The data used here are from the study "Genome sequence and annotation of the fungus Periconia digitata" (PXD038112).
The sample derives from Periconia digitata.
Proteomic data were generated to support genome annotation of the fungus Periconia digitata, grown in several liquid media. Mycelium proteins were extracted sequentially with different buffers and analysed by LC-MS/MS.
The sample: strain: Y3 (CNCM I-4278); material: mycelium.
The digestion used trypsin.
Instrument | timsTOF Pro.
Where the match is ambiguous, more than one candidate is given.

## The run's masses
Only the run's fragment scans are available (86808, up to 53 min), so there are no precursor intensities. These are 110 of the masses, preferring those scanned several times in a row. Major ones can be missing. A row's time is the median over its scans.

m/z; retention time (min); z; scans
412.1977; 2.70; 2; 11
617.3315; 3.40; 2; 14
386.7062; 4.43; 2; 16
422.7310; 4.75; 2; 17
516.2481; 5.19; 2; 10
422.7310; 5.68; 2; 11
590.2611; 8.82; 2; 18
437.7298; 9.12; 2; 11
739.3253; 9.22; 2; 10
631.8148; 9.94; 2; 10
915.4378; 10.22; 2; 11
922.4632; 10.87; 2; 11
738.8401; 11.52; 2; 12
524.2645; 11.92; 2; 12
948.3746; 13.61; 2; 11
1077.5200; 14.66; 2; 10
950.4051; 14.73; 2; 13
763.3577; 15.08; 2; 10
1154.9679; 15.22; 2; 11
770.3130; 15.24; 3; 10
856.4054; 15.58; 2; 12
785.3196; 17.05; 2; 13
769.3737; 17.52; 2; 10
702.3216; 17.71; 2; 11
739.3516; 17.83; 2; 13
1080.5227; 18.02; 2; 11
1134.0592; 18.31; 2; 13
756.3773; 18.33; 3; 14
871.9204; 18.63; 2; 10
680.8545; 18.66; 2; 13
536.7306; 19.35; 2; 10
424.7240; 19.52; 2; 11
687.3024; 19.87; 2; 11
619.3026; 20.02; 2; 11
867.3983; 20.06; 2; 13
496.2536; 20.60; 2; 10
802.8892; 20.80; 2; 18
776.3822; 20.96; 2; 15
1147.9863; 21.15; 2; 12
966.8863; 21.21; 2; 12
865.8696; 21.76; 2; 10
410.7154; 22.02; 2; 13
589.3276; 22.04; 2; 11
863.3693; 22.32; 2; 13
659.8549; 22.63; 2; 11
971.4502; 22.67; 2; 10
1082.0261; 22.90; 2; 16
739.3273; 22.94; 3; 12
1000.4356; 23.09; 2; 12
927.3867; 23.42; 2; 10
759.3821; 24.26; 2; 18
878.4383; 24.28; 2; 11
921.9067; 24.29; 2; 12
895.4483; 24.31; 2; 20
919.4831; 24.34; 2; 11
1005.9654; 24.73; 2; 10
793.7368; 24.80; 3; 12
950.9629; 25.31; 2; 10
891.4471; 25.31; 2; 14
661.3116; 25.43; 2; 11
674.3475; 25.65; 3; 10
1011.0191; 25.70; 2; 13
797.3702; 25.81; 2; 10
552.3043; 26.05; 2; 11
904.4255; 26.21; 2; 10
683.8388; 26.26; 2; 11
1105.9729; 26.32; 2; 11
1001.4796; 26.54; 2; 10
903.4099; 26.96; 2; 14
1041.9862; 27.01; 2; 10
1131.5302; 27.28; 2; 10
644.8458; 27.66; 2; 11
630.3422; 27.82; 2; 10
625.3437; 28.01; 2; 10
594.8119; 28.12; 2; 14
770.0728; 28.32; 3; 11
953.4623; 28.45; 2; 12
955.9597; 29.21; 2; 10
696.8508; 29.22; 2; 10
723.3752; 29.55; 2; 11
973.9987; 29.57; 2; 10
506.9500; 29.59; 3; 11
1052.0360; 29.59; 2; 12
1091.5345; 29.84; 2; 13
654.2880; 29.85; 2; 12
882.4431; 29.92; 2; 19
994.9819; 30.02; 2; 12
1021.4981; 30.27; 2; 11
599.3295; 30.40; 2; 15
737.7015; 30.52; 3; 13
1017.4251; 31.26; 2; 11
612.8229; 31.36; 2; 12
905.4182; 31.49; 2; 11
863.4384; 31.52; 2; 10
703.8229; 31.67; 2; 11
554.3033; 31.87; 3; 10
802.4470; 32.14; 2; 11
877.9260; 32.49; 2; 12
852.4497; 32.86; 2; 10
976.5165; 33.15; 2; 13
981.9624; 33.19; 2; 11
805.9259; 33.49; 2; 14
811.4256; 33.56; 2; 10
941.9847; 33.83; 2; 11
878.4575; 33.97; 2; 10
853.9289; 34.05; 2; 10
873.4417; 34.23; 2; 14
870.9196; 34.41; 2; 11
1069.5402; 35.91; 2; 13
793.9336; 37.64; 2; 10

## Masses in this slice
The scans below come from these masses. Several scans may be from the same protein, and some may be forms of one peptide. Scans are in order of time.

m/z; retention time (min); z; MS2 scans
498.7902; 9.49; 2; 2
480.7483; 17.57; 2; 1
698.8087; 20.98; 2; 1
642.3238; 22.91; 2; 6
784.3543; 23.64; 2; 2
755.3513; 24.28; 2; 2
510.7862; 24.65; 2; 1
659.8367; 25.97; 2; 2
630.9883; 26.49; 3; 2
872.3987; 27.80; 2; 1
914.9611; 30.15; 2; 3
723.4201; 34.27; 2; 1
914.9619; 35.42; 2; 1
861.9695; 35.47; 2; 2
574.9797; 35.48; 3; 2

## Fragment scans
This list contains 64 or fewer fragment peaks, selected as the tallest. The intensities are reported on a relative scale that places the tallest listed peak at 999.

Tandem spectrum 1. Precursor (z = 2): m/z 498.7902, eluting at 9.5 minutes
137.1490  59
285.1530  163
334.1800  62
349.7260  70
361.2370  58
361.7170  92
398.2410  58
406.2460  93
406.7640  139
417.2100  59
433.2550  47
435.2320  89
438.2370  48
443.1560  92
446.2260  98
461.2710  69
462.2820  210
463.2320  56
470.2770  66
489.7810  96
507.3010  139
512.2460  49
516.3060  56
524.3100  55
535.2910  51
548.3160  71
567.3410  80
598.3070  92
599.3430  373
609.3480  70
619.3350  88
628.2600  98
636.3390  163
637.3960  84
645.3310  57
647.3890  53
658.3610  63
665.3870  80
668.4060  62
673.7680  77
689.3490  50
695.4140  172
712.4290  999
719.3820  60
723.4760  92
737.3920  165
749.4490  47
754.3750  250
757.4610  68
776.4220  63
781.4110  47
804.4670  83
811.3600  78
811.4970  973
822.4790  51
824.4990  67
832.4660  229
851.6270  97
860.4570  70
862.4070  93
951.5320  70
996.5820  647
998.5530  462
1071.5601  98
Labelled peaks:
361.2370 → y3
462.2820 → y4
599.3430 → y5
712.4290 → y6
811.4970 → y7
406.2460 → y7^2
470.2770 → y8^2
285.1530 → b3
398.2410 → b4
535.2910 → b5
636.3390 → b6
737.3920 → b7
695.4140 → y6-NH3
461.2710 → y8-H2O^2
719.3820 → b7-H2O
832.4660 → b8-H2O
507.3010 → a5
489.7810 → p-H2O^2
Leading candidate: GQVLHTTIK
Certainty: very strong

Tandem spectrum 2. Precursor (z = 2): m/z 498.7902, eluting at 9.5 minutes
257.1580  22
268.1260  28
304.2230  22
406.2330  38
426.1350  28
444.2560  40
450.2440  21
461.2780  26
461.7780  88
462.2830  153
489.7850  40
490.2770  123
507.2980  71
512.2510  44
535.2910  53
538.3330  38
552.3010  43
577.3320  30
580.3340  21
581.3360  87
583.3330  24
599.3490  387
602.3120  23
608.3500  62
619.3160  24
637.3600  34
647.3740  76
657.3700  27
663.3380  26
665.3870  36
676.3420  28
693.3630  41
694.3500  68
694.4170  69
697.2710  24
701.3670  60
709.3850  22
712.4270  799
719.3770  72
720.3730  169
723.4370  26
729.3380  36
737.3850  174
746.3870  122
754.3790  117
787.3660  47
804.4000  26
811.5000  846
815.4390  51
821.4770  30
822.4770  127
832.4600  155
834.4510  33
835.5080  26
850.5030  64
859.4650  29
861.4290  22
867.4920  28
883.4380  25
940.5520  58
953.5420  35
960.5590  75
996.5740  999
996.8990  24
The same precursor as scan 1 and at about the same time. The peaks in common include scan 1's b5, b7, y4, y5, y6 and y7.
Labelled peaks:
462.2830 → y4
599.3490 → y5
712.4270 → y6
811.5000 → y7
535.2910 → b5
737.3850 → b7
581.3360 → y5-H2O
694.4170 → y6-H2O
461.2780 → y8-H2O^2
461.7780 → y8-NH3^2
268.1260 → b3-NH3
619.3160 → b6-NH3
719.3770 → b7-H2O
720.3730 → b7-NH3
832.4600 → b8-H2O
257.1580 → a3
507.2980 → a5
489.7850 → p-H2O^2
490.2770 → p-NH3^2
996.5740 → p
Leading candidate: GQVLHTTIK
Certainty: very strong

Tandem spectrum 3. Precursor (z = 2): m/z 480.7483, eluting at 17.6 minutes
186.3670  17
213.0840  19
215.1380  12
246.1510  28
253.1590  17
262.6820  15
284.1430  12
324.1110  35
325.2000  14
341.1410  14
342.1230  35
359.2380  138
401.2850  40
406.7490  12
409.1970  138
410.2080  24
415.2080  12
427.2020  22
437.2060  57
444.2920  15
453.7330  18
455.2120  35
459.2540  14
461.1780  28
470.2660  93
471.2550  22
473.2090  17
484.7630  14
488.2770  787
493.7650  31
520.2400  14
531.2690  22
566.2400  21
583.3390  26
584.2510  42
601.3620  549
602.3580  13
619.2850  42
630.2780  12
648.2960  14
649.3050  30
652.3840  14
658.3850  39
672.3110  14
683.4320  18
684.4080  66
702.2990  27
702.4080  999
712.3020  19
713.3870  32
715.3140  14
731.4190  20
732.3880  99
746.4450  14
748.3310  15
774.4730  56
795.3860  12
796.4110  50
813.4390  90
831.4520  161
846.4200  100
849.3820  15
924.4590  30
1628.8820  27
Labelled peaks:
246.1510 → y2
359.2380 → y3
488.2770 → y4
601.3620 → y5
702.4080 → y6
831.4520 → y7
470.2660 → y4-H2O
471.2550 → y4-NH3
813.4390 → y7-H2O
342.1230 → b3-H2O
455.2120 → b4-H2O
584.2510 → b5-H2O
215.1380 → int(TL)
Leading candidate: EETLELAR
Certainty: very strong

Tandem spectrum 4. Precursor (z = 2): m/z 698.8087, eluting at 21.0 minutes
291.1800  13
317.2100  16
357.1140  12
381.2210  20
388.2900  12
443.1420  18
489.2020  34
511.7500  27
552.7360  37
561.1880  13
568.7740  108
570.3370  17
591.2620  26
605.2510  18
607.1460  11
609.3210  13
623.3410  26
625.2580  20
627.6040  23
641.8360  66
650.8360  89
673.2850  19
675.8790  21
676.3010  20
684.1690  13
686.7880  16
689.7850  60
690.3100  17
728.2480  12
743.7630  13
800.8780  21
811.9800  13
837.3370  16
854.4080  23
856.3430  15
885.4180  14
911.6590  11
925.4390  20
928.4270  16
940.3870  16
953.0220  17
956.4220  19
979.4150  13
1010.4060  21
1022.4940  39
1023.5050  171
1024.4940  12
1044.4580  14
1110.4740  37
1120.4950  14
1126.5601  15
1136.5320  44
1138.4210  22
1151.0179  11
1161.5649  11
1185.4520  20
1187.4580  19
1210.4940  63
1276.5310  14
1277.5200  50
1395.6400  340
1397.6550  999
Labelled peaks:
623.3410 → y5
854.4080 → y7
925.4390 → y8
1022.4940 → y9
511.7500 → y9^2
1136.5320 → y10
568.7740 → y10^2
690.3100 → p-NH3^2
Leading candidate: MENPAC[Carbamidomethyl]AEIAYK
Certainty: strong

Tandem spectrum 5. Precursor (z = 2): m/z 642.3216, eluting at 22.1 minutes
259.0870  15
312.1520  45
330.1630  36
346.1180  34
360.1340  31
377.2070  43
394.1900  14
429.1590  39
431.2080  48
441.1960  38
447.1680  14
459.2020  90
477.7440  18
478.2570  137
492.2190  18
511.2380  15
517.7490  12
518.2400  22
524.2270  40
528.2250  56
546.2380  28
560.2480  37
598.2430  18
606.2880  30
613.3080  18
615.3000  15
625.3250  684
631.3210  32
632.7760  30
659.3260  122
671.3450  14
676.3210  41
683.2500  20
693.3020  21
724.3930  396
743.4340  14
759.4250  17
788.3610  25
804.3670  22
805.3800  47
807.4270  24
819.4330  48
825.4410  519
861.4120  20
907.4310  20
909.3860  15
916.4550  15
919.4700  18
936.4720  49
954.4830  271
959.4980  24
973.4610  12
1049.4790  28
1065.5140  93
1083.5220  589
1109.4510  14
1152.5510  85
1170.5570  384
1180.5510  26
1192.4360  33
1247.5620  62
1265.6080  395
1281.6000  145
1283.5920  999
Labelled peaks:
377.2070 → y3
478.2570 → y4
625.3250 → y5
724.3930 → y6
825.4410 → y7
954.4830 → y8
477.7440 → y8^2
1083.5220 → y9
1170.5570 → y10
330.1630 → b3
459.2020 → b4
560.2480 → b5
659.3260 → b6
907.4310 → b8
807.4270 → y7-H2O
936.4720 → y8-H2O
1065.5140 → y9-H2O
1152.5510 → y10-H2O
312.1520 → b3-H2O
441.1960 → b4-H2O
431.2080 → a4
631.3210 → a6
360.1340 → int(EET)
447.1680 → int(SEET)
Leading candidate: ISEETVFTTTR
Certainty: very strong

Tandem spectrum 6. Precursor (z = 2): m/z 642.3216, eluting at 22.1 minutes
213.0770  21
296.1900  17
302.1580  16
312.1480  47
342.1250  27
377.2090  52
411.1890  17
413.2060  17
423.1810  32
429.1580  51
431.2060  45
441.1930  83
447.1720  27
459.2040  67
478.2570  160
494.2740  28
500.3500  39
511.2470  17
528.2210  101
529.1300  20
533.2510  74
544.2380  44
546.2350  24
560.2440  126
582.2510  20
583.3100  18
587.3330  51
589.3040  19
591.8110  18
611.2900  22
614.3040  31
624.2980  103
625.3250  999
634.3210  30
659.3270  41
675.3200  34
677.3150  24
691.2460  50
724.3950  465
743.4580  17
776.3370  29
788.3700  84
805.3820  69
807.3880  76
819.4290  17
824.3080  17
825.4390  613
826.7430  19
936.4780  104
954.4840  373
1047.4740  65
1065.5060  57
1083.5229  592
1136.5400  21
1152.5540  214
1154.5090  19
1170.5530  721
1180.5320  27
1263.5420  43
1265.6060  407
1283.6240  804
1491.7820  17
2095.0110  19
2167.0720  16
The same precursor as scan 5 and at about the same time. The peaks in common include scan 5's y3, y4, y5, y6, y7, y8, y9 and y10.
Labelled peaks:
377.2090 → y3
478.2570 → y4
625.3250 → y5
724.3950 → y6
825.4390 → y7
954.4840 → y8
1083.5229 → y9
1170.5530 → y10
459.2040 → b4
936.4780 → y8-H2O
1065.5060 → y9-H2O
441.1930 → b4-H2O
788.3700 → b7-H2O
Leading candidate: ISEETVFTTTR
Certainty: very strong

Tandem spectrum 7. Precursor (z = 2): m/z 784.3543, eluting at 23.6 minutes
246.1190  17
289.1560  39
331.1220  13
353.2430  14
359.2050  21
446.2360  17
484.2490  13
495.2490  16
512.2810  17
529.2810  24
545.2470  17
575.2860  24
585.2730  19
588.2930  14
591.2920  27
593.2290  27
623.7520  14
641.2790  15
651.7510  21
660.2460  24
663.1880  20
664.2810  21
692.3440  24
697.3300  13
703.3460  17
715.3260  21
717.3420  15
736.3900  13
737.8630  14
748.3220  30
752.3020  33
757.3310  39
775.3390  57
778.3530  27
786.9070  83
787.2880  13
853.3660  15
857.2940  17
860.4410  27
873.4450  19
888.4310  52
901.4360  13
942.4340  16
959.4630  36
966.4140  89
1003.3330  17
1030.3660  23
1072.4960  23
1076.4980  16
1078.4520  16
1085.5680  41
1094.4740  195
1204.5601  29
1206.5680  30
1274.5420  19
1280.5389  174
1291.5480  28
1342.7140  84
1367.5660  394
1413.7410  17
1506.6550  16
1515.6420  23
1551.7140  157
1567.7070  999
Labelled peaks:
591.2920 → y5
692.3440 → y6
966.4140 → y8
1094.4740 → y9
1280.5389 → y10
1367.5660 → y11
585.2730 → b5-NH3
1072.4960 → b9-H2O
775.3390 → p-H2O^2
Leading candidate: SISWQNC[Carbamidomethyl]TLESDK
Certainty: very strong

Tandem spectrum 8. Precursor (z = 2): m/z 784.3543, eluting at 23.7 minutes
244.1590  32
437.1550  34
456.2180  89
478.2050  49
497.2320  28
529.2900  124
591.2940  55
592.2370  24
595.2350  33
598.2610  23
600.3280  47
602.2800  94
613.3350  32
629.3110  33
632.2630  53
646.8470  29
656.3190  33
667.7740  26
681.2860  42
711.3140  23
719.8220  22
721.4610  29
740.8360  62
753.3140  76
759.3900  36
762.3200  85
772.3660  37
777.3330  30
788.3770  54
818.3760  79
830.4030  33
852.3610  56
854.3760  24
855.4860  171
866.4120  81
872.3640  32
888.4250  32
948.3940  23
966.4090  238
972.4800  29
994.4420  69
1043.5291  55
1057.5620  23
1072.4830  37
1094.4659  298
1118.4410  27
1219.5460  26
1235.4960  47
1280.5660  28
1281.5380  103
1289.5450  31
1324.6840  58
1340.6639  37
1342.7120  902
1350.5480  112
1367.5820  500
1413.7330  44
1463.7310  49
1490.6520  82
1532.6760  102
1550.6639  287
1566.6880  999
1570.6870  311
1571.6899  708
Same precursor as scan 7 and at about the same time. Shared peaks include scan 7's y5, y8, y9, y10 and y11.
Labelled peaks:
478.2050 → y4
591.2940 → y5
852.3610 → y7
966.4090 → y8
1094.4659 → y9
1280.5660 → y10
1367.5820 → y11
740.8360 → y12^2
602.2800 → b5
1219.5460 → b10
948.3940 → y8-H2O
632.2630 → y10-NH3^2
1350.5480 → y11-NH3
456.2180 → b4-H2O
1072.4830 → b9-H2O
1289.5450 → b11-NH3
Leading candidate: SISWQNC[Carbamidomethyl]TLESDK
Certainty: very strong

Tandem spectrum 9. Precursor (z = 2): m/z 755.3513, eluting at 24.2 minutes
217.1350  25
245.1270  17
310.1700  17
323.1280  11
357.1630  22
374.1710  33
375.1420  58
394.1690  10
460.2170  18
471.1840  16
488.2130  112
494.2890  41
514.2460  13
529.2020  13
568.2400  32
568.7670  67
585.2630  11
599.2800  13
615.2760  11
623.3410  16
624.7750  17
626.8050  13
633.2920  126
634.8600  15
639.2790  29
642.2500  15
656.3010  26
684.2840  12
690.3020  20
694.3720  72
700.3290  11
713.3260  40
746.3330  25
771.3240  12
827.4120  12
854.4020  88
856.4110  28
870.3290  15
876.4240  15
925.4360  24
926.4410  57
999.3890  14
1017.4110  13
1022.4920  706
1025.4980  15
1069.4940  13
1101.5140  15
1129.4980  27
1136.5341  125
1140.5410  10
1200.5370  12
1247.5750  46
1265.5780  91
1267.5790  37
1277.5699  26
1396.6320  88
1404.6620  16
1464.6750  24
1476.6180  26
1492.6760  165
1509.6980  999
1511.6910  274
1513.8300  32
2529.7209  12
Compared with scan 4, this peptide measures about 113.09 Da heavier. Shared peaks include that scan's y5, y7, y8, y9, y10 and y10^2.
Labelled peaks:
310.1700 → y2
494.2890 → y4
623.3410 → y5
694.3720 → y6
854.4020 → y7
925.4360 → y8
1022.4920 → y9
1136.5341 → y10
568.7670 → y10^2
1265.5780 → y11
633.2920 → y11^2
1396.6320 → y12
245.1270 → b2
374.1710 → b3
488.2130 → b4
585.2630 → b5
656.3010 → b6
1129.4980 → b10
1200.5370 → b11
1247.5750 → y11-H2O
624.7750 → y11-NH3^2
690.3020 → y12-NH3^2
471.1840 → b4-NH3
568.2400 → b5-NH3
639.2790 → b6-NH3
870.3290 → b8-NH3
999.3890 → b9-NH3
217.1350 → a2
460.2170 → a4
746.3330 → p-H2O^2
1509.6980 → p
529.2020 → int(PAC[Carbamidomethyl]AE)
Leading candidate: IMENPAC[Carbamidomethyl]AEIAYK
Certainty: very strong

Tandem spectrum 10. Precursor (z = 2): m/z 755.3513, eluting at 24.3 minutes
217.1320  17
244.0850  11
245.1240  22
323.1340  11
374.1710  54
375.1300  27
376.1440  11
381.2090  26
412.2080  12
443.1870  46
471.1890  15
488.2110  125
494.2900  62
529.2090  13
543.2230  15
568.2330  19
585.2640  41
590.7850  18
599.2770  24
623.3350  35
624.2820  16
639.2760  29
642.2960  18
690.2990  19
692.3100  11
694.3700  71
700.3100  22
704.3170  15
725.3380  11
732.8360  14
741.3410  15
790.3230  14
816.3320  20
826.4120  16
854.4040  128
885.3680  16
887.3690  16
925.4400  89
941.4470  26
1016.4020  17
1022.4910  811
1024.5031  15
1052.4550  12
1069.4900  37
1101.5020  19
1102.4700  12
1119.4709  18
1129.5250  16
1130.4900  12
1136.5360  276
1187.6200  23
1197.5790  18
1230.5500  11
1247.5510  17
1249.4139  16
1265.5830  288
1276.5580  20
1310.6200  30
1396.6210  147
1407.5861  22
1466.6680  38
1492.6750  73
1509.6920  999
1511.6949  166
The same precursor as scan 9 and at about the same time. Recurring here: that scan's y5, y6, y7, y8, y9, y10, y11 and y12.
Labelled peaks:
381.2090 → y3
494.2900 → y4
623.3350 → y5
694.3700 → y6
854.4040 → y7
925.4400 → y8
1022.4910 → y9
1136.5360 → y10
1265.5830 → y11
1396.6210 → y12
374.1710 → b3
488.2110 → b4
585.2640 → b5
816.3320 → b7
887.3690 → b8
1016.4020 → b9
1247.5510 → y11-H2O
624.2820 → y11-H2O^2
690.2990 → y12-NH3^2
471.1890 → b4-NH3
568.2330 → b5-NH3
639.2760 → b6-NH3
217.1320 → a2
1509.6920 → p
375.1300 → int(MEN)
Leading candidate: IMENPAC[Carbamidomethyl]AEIAYK
Certainty: very strong

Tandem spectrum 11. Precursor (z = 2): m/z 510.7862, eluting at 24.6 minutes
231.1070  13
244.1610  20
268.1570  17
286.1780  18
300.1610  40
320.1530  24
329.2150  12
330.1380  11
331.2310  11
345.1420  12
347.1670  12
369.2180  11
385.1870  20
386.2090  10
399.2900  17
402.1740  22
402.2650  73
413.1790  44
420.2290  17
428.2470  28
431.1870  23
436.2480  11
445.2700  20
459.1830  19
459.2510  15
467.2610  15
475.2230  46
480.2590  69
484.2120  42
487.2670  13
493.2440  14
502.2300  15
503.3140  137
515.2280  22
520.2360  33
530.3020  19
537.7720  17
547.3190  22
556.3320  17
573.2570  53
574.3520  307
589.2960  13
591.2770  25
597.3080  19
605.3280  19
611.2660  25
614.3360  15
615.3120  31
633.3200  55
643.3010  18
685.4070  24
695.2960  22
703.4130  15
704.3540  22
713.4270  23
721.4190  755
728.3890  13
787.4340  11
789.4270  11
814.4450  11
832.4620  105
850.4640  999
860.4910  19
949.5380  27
Labelled peaks:
331.2310 → y3
402.2650 → y4
503.3140 → y5
574.3520 → y6
721.4190 → y7
850.4640 → y8
949.5380 → y9
556.3320 → y6-H2O
703.4130 → y7-H2O
832.4620 → y8-H2O
Leading candidate: AVEFATALAK
Certainty: very strong

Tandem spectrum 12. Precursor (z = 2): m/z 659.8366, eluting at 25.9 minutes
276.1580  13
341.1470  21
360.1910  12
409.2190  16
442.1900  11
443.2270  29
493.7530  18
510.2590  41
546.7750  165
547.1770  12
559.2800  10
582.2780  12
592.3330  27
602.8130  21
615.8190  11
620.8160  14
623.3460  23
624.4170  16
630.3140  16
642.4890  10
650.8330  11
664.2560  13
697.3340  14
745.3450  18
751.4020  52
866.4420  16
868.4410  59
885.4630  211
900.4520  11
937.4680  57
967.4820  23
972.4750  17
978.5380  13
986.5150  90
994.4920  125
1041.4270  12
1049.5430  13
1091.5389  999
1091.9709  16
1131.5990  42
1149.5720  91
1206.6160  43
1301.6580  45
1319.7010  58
Labelled peaks:
510.2590 → y4
623.3460 → y5
751.4020 → y6
866.4420 → y7
937.4680 → y8
994.4920 → y9
1091.5389 → y10
602.8130 → y11^2
972.4750 → b10
650.8330 → p-H2O^2
Leading candidate: GGLPGADQLYATR
Certainty: very strong

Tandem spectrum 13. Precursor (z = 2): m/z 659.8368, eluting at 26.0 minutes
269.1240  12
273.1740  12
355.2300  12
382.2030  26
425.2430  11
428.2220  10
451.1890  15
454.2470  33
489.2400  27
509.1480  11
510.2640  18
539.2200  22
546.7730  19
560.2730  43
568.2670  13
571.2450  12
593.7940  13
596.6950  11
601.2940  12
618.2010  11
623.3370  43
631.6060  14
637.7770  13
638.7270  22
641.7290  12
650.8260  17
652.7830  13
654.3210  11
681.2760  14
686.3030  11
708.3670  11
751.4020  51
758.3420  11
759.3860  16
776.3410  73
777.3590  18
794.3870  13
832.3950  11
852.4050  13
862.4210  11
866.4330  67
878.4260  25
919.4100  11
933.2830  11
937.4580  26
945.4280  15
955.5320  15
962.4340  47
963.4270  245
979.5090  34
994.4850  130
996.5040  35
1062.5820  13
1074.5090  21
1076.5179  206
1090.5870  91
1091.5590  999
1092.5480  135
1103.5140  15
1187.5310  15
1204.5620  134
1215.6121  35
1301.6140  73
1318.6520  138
The same precursor as scan 12 and at about the same time. The peaks in common include scan 12's y4, y5, y6, y7, y8, y9 and y10.
Labelled peaks:
510.2640 → y4
623.3370 → y5
751.4020 → y6
866.4330 → y7
937.4580 → y8
994.4850 → y9
1091.5590 → y10
382.2030 → b5
568.2670 → b7
489.2400 → y9-NH3^2
1074.5090 → y10-NH3
650.8260 → p-H2O^2
Leading candidate: GGLPGADQLYATR
Certainty: very strong

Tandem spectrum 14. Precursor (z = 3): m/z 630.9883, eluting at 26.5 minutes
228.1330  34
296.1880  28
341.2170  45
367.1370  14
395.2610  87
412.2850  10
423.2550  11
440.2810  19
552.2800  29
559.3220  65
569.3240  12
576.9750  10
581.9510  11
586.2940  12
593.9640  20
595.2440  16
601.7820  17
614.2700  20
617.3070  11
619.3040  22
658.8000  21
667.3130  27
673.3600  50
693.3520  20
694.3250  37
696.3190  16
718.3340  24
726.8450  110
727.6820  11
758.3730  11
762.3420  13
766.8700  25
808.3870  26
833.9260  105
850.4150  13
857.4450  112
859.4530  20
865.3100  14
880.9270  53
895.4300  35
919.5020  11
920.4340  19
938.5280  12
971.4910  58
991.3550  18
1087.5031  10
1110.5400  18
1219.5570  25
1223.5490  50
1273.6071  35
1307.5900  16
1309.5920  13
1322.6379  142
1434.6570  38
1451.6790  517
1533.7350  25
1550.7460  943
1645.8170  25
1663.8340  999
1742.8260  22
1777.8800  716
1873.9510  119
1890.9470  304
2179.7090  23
Labelled peaks:
559.3220 → y5
673.3600 → y6
857.4450 → y8
971.4910 → y9
1322.6379 → y12
1451.6790 → y13
1550.7460 → y14
1663.8340 → y15
1777.8800 → y16
228.1330 → b2
341.2170 → b3
440.2810 → b4
569.3240 → b5
1434.6570 → y13-NH3
1533.7350 → y14-NH3
766.8700 → y14-H2O^2
1645.8170 → y15-H2O
880.9270 → y16-NH3^2
423.2550 → b4-NH3
1890.9470 → p
Leading candidate: INIVEVDHNPSNPAFPK
Certainty: very strong

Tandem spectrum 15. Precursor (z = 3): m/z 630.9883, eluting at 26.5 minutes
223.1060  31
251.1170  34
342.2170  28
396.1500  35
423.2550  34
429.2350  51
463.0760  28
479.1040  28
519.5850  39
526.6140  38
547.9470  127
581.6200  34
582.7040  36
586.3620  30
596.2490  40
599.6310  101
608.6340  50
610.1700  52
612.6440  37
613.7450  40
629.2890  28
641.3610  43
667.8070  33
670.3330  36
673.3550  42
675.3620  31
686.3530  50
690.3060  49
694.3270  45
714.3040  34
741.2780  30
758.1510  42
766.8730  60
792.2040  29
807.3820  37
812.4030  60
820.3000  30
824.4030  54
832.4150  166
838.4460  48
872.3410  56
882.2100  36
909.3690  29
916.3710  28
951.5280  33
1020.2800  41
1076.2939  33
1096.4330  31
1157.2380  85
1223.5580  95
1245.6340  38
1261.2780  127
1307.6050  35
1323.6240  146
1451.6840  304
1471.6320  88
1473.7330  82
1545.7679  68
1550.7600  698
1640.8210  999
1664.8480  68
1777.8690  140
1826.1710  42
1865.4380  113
The same precursor as scan 14 and at about the same time. The peaks in common include that scan's y6, y13, y14 and y16.
Labelled peaks:
673.3550 → y6
429.2350 → y8^2
1223.5580 → y11
1451.6840 → y13
1550.7600 → y14
832.4150 → y15^2
1777.8690 → y16
824.4030 → b15^2
766.8730 → y14-H2O^2
423.2550 → b4-NH3
Leading candidate: INIVEVDHNPSNPAFPK
Certainty: strong

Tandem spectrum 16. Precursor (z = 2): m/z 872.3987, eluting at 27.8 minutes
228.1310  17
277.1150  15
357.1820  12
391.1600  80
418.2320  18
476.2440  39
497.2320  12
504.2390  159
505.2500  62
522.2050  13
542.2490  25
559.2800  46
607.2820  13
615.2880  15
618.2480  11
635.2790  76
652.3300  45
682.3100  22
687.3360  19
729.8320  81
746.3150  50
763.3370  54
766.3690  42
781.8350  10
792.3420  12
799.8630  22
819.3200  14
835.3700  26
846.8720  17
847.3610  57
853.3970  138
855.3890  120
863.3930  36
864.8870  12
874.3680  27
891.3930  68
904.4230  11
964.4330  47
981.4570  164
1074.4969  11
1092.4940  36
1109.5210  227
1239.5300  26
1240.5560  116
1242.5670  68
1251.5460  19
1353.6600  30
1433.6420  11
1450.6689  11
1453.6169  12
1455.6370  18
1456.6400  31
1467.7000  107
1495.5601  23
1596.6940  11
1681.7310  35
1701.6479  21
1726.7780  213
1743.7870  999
Labelled peaks:
418.2320 → y4
505.2500 → y5
652.3300 → y6
766.3690 → y7
853.3970 → y8
981.4570 → y9
1109.5210 → y10
1240.5560 → y11
1353.6600 → y12
1467.7000 → y13
1596.6940 → y14
277.1150 → b2
391.1600 → b3
504.2390 → b4
635.2790 → b5
763.3370 → b6
891.3930 → b7
1092.4940 → b9
1239.5300 → b10
1455.6370 → b12
964.4330 → y9-NH3
1450.6689 → y13-NH3
618.2480 → b5-NH3
746.3150 → b6-NH3
874.3680 → b7-NH3
863.3930 → p-H2O^2
1743.7870 → p
228.1310 → int(NL)
1456.6400 → b12 isotope
Leading candidate: FENLMQQSNFSEAAK
Certainty: very strong

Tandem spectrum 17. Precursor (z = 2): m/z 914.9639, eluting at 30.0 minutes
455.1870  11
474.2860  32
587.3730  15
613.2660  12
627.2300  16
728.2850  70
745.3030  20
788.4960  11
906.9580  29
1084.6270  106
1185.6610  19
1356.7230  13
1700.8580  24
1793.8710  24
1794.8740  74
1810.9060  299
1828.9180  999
Labelled peaks:
474.2860 → y4
587.3730 → y5
1084.6270 → y10
1185.6610 → y11
1356.7230 → y13
1700.8580 → y16
745.3030 → b7
455.1870 → b4-H2O
627.2300 → b6-NH3
728.2850 → b7-NH3
1828.9180 → p
Leading candidate: QQSEGNTPAETVIVDLK
Certainty: strong

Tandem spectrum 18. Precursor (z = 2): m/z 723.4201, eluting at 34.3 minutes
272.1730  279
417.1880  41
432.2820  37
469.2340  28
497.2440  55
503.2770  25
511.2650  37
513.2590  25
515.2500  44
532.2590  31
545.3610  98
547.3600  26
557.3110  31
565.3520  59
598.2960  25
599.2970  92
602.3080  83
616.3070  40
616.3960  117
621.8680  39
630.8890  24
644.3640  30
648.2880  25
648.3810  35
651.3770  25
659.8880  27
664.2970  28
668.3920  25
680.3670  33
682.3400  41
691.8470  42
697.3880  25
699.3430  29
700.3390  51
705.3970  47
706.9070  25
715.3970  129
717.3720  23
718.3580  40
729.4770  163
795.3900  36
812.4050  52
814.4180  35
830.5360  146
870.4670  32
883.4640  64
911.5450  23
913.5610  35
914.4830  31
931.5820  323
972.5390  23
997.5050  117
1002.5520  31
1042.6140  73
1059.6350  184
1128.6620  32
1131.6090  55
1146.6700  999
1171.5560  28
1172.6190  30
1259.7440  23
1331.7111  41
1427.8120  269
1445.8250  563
Labelled peaks:
432.2820 → y4
545.3610 → y5
616.3960 → y6
729.4770 → y7
830.5360 → y8
931.5820 → y9
1059.6350 → y10
1146.6700 → y11
1259.7440 → y12
616.3070 → b5
913.5610 → y9-H2O
1042.6140 → y10-NH3
1128.6620 → y11-H2O
621.8680 → y12-NH3^2
497.2440 → b4-H2O
598.2960 → b5-H2O
699.3430 → b6-H2O
700.3390 → b6-NH3
883.4640 → b8-H2O
272.1730 → a2
1445.8250 → p
Leading candidate: WISQTTLALVSVK
Certainty: very strong

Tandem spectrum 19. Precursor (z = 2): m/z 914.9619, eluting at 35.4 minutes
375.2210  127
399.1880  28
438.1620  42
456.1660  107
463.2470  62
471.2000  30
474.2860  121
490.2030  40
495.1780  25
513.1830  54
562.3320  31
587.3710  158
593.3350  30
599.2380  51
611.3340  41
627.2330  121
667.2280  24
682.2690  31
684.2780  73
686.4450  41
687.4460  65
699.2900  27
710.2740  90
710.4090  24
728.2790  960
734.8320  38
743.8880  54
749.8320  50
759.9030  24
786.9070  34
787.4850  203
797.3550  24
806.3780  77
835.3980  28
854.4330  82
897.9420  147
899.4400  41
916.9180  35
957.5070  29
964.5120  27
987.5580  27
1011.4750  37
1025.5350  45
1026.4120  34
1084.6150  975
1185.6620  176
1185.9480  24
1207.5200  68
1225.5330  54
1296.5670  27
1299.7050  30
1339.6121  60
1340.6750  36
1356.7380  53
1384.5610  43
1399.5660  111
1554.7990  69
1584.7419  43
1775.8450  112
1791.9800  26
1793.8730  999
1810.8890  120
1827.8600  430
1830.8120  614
The same precursor as scan 17, but 5 min later. The peaks in common include scan 17's y4, y5, y10 and y11.
Labelled peaks:
375.2210 → y3
474.2860 → y4
587.3710 → y5
686.4450 → y6
787.4850 → y7
987.5580 → y9
1084.6150 → y10
1185.6620 → y11
593.3350 → y11^2
1299.7050 → y12
786.9070 → y15^2
1554.7990 → y15-H2O
456.1660 → b4-NH3
627.2330 → b6-NH3
728.2790 → b7-NH3
1225.5330 → b12-NH3
611.3340 → int(PAETVI)
Leading candidate: QQSEGNTPAETVIVDLK
Certainty: very strong

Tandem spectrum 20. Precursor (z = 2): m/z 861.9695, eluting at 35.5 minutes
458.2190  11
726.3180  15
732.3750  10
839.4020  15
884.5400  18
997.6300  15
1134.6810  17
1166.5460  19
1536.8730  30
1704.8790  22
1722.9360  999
Labelled peaks:
884.5400 → y8
997.6300 → y9
1134.6810 → y10
1536.8730 → y14
458.2190 → b5
726.3180 → b7
839.4020 → b8
1166.5460 → b11
732.3750 → b14^2
1722.9360 → p
Leading candidate: ADSAIMHLTEPIIALK
Certainty: strong

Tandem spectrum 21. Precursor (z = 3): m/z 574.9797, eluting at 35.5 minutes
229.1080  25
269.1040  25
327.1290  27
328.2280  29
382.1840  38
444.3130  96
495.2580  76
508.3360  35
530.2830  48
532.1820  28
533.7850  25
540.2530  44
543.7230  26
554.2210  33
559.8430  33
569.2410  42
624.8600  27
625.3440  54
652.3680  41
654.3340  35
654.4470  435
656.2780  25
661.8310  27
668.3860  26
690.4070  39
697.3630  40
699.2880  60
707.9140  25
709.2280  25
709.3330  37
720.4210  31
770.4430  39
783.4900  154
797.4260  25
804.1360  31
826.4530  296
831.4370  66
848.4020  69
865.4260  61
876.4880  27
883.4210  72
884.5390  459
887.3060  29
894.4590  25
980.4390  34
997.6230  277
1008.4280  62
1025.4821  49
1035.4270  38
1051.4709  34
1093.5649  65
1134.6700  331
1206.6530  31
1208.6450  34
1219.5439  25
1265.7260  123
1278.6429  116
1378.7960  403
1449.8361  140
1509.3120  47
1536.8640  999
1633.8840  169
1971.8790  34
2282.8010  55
Same neutral mass as scan 20, at another charge and at about the same time. Shared peaks include scan 20's y8, y9, y10 and y14.
Labelled peaks:
444.3130 → y4
654.4470 → y6
783.4900 → y7
884.5390 → y8
997.6230 → y9
1134.6700 → y10
1265.7260 → y11
1378.7960 → y12
1449.8361 → y13
1536.8640 → y14
826.4530 → y15^2
1633.8840 → y15-H2O
327.1290 → b4-H2O
1051.4709 → b10-H2O
269.1040 → int(MH)
382.1840 → int(IMH)
Leading candidate: ADSAIMHLTEPIIALK
Certainty: very strong

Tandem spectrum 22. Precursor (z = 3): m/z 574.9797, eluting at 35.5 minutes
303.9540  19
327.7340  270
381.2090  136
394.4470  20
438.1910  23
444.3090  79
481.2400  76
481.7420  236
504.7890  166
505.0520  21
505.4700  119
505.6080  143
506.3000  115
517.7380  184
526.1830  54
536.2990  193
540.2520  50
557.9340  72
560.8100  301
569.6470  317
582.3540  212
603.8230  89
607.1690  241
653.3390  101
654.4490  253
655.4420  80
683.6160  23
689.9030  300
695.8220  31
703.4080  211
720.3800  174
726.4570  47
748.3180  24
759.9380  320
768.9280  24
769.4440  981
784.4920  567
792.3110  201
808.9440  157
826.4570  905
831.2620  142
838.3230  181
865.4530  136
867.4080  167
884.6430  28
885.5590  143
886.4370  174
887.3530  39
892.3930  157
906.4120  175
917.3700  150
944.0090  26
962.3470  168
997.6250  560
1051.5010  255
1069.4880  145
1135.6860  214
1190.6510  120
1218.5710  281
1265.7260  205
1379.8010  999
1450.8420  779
Same precursor as scan 21 and at about the same time. Shared peaks include that scan's y6, y9, y11 and y15^2.
Labelled peaks:
654.4490 → y6
327.7340 → y6^2
997.6250 → y9
1265.7260 → y11
689.9030 → y12^2
826.4570 → y15^2
1069.4880 → b10
759.9380 → y14-H2O^2
1051.5010 → b10-H2O
481.2400 → int(HLTE)
Leading candidate: ADSAIMHLTEPIIALK
Certainty: strong

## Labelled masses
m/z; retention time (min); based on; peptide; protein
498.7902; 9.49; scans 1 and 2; GQVLHTTIK; Clathrin heavy chain (A0A9W4XRF2)
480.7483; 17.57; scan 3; EETLELAR; Clathrin heavy chain (A0A9W4XRF2)
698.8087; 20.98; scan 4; MENPAC[Carbamidomethyl]AEIAYK; Clathrin heavy chain (A0A9W4XRF2)
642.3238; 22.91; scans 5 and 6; ISEETVFTTTR; Clathrin heavy chain (A0A9W4XRF2)
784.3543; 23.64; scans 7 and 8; SISWQNC[Carbamidomethyl]TLESDK; Clathrin heavy chain (A0A9W4XRF2)
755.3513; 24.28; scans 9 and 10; IMENPAC[Carbamidomethyl]AEIAYK; Clathrin heavy chain (A0A9W4XRF2)
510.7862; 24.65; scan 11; AVEFATALAK; Clathrin heavy chain (A0A9W4XRF2)
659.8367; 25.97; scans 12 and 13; GGLPGADQLYATR; Clathrin heavy chain (A0A9W4XRF2)
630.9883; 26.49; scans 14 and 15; INIVEVDHNPSNPAFPK; Clathrin heavy chain (A0A9W4XRF2)
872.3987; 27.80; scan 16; FENLMQQSNFSEAAK; Clathrin heavy chain (A0A9W4XRF2)
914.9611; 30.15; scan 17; QQSEGNTPAETVIVDLK; Clathrin heavy chain (A0A9W4XRF2)
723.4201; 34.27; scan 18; WISQTTLALVSVK; Clathrin heavy chain (A0A9W4XRF2)
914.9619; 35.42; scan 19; QQSEGNTPAETVIVDLK; Clathrin heavy chain (A0A9W4XRF2)
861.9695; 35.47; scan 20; ADSAIMHLTEPIIALK; Clathrin heavy chain (A0A9W4XRF2)
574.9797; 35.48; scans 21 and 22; ADSAIMHLTEPIIALK; Clathrin heavy chain (A0A9W4XRF2)

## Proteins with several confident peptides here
- Scans 1, 2, 3, 4, 5, 6, 7, 8, 9, 10, 11, 12, 13, 14, 15, 16, 17, 18, 19, 20, 21 and 22: 13 peptides of Clathrin heavy chain (PDIGIT_LOCUS14676, A0A9W4XRF2). These scans cover residues 25-37, 43-59, 71-86, 117-129, 237-253, 306-316, 330-338, 346-358, 363-390, 438-445 and 537-546 of its 1683 residues.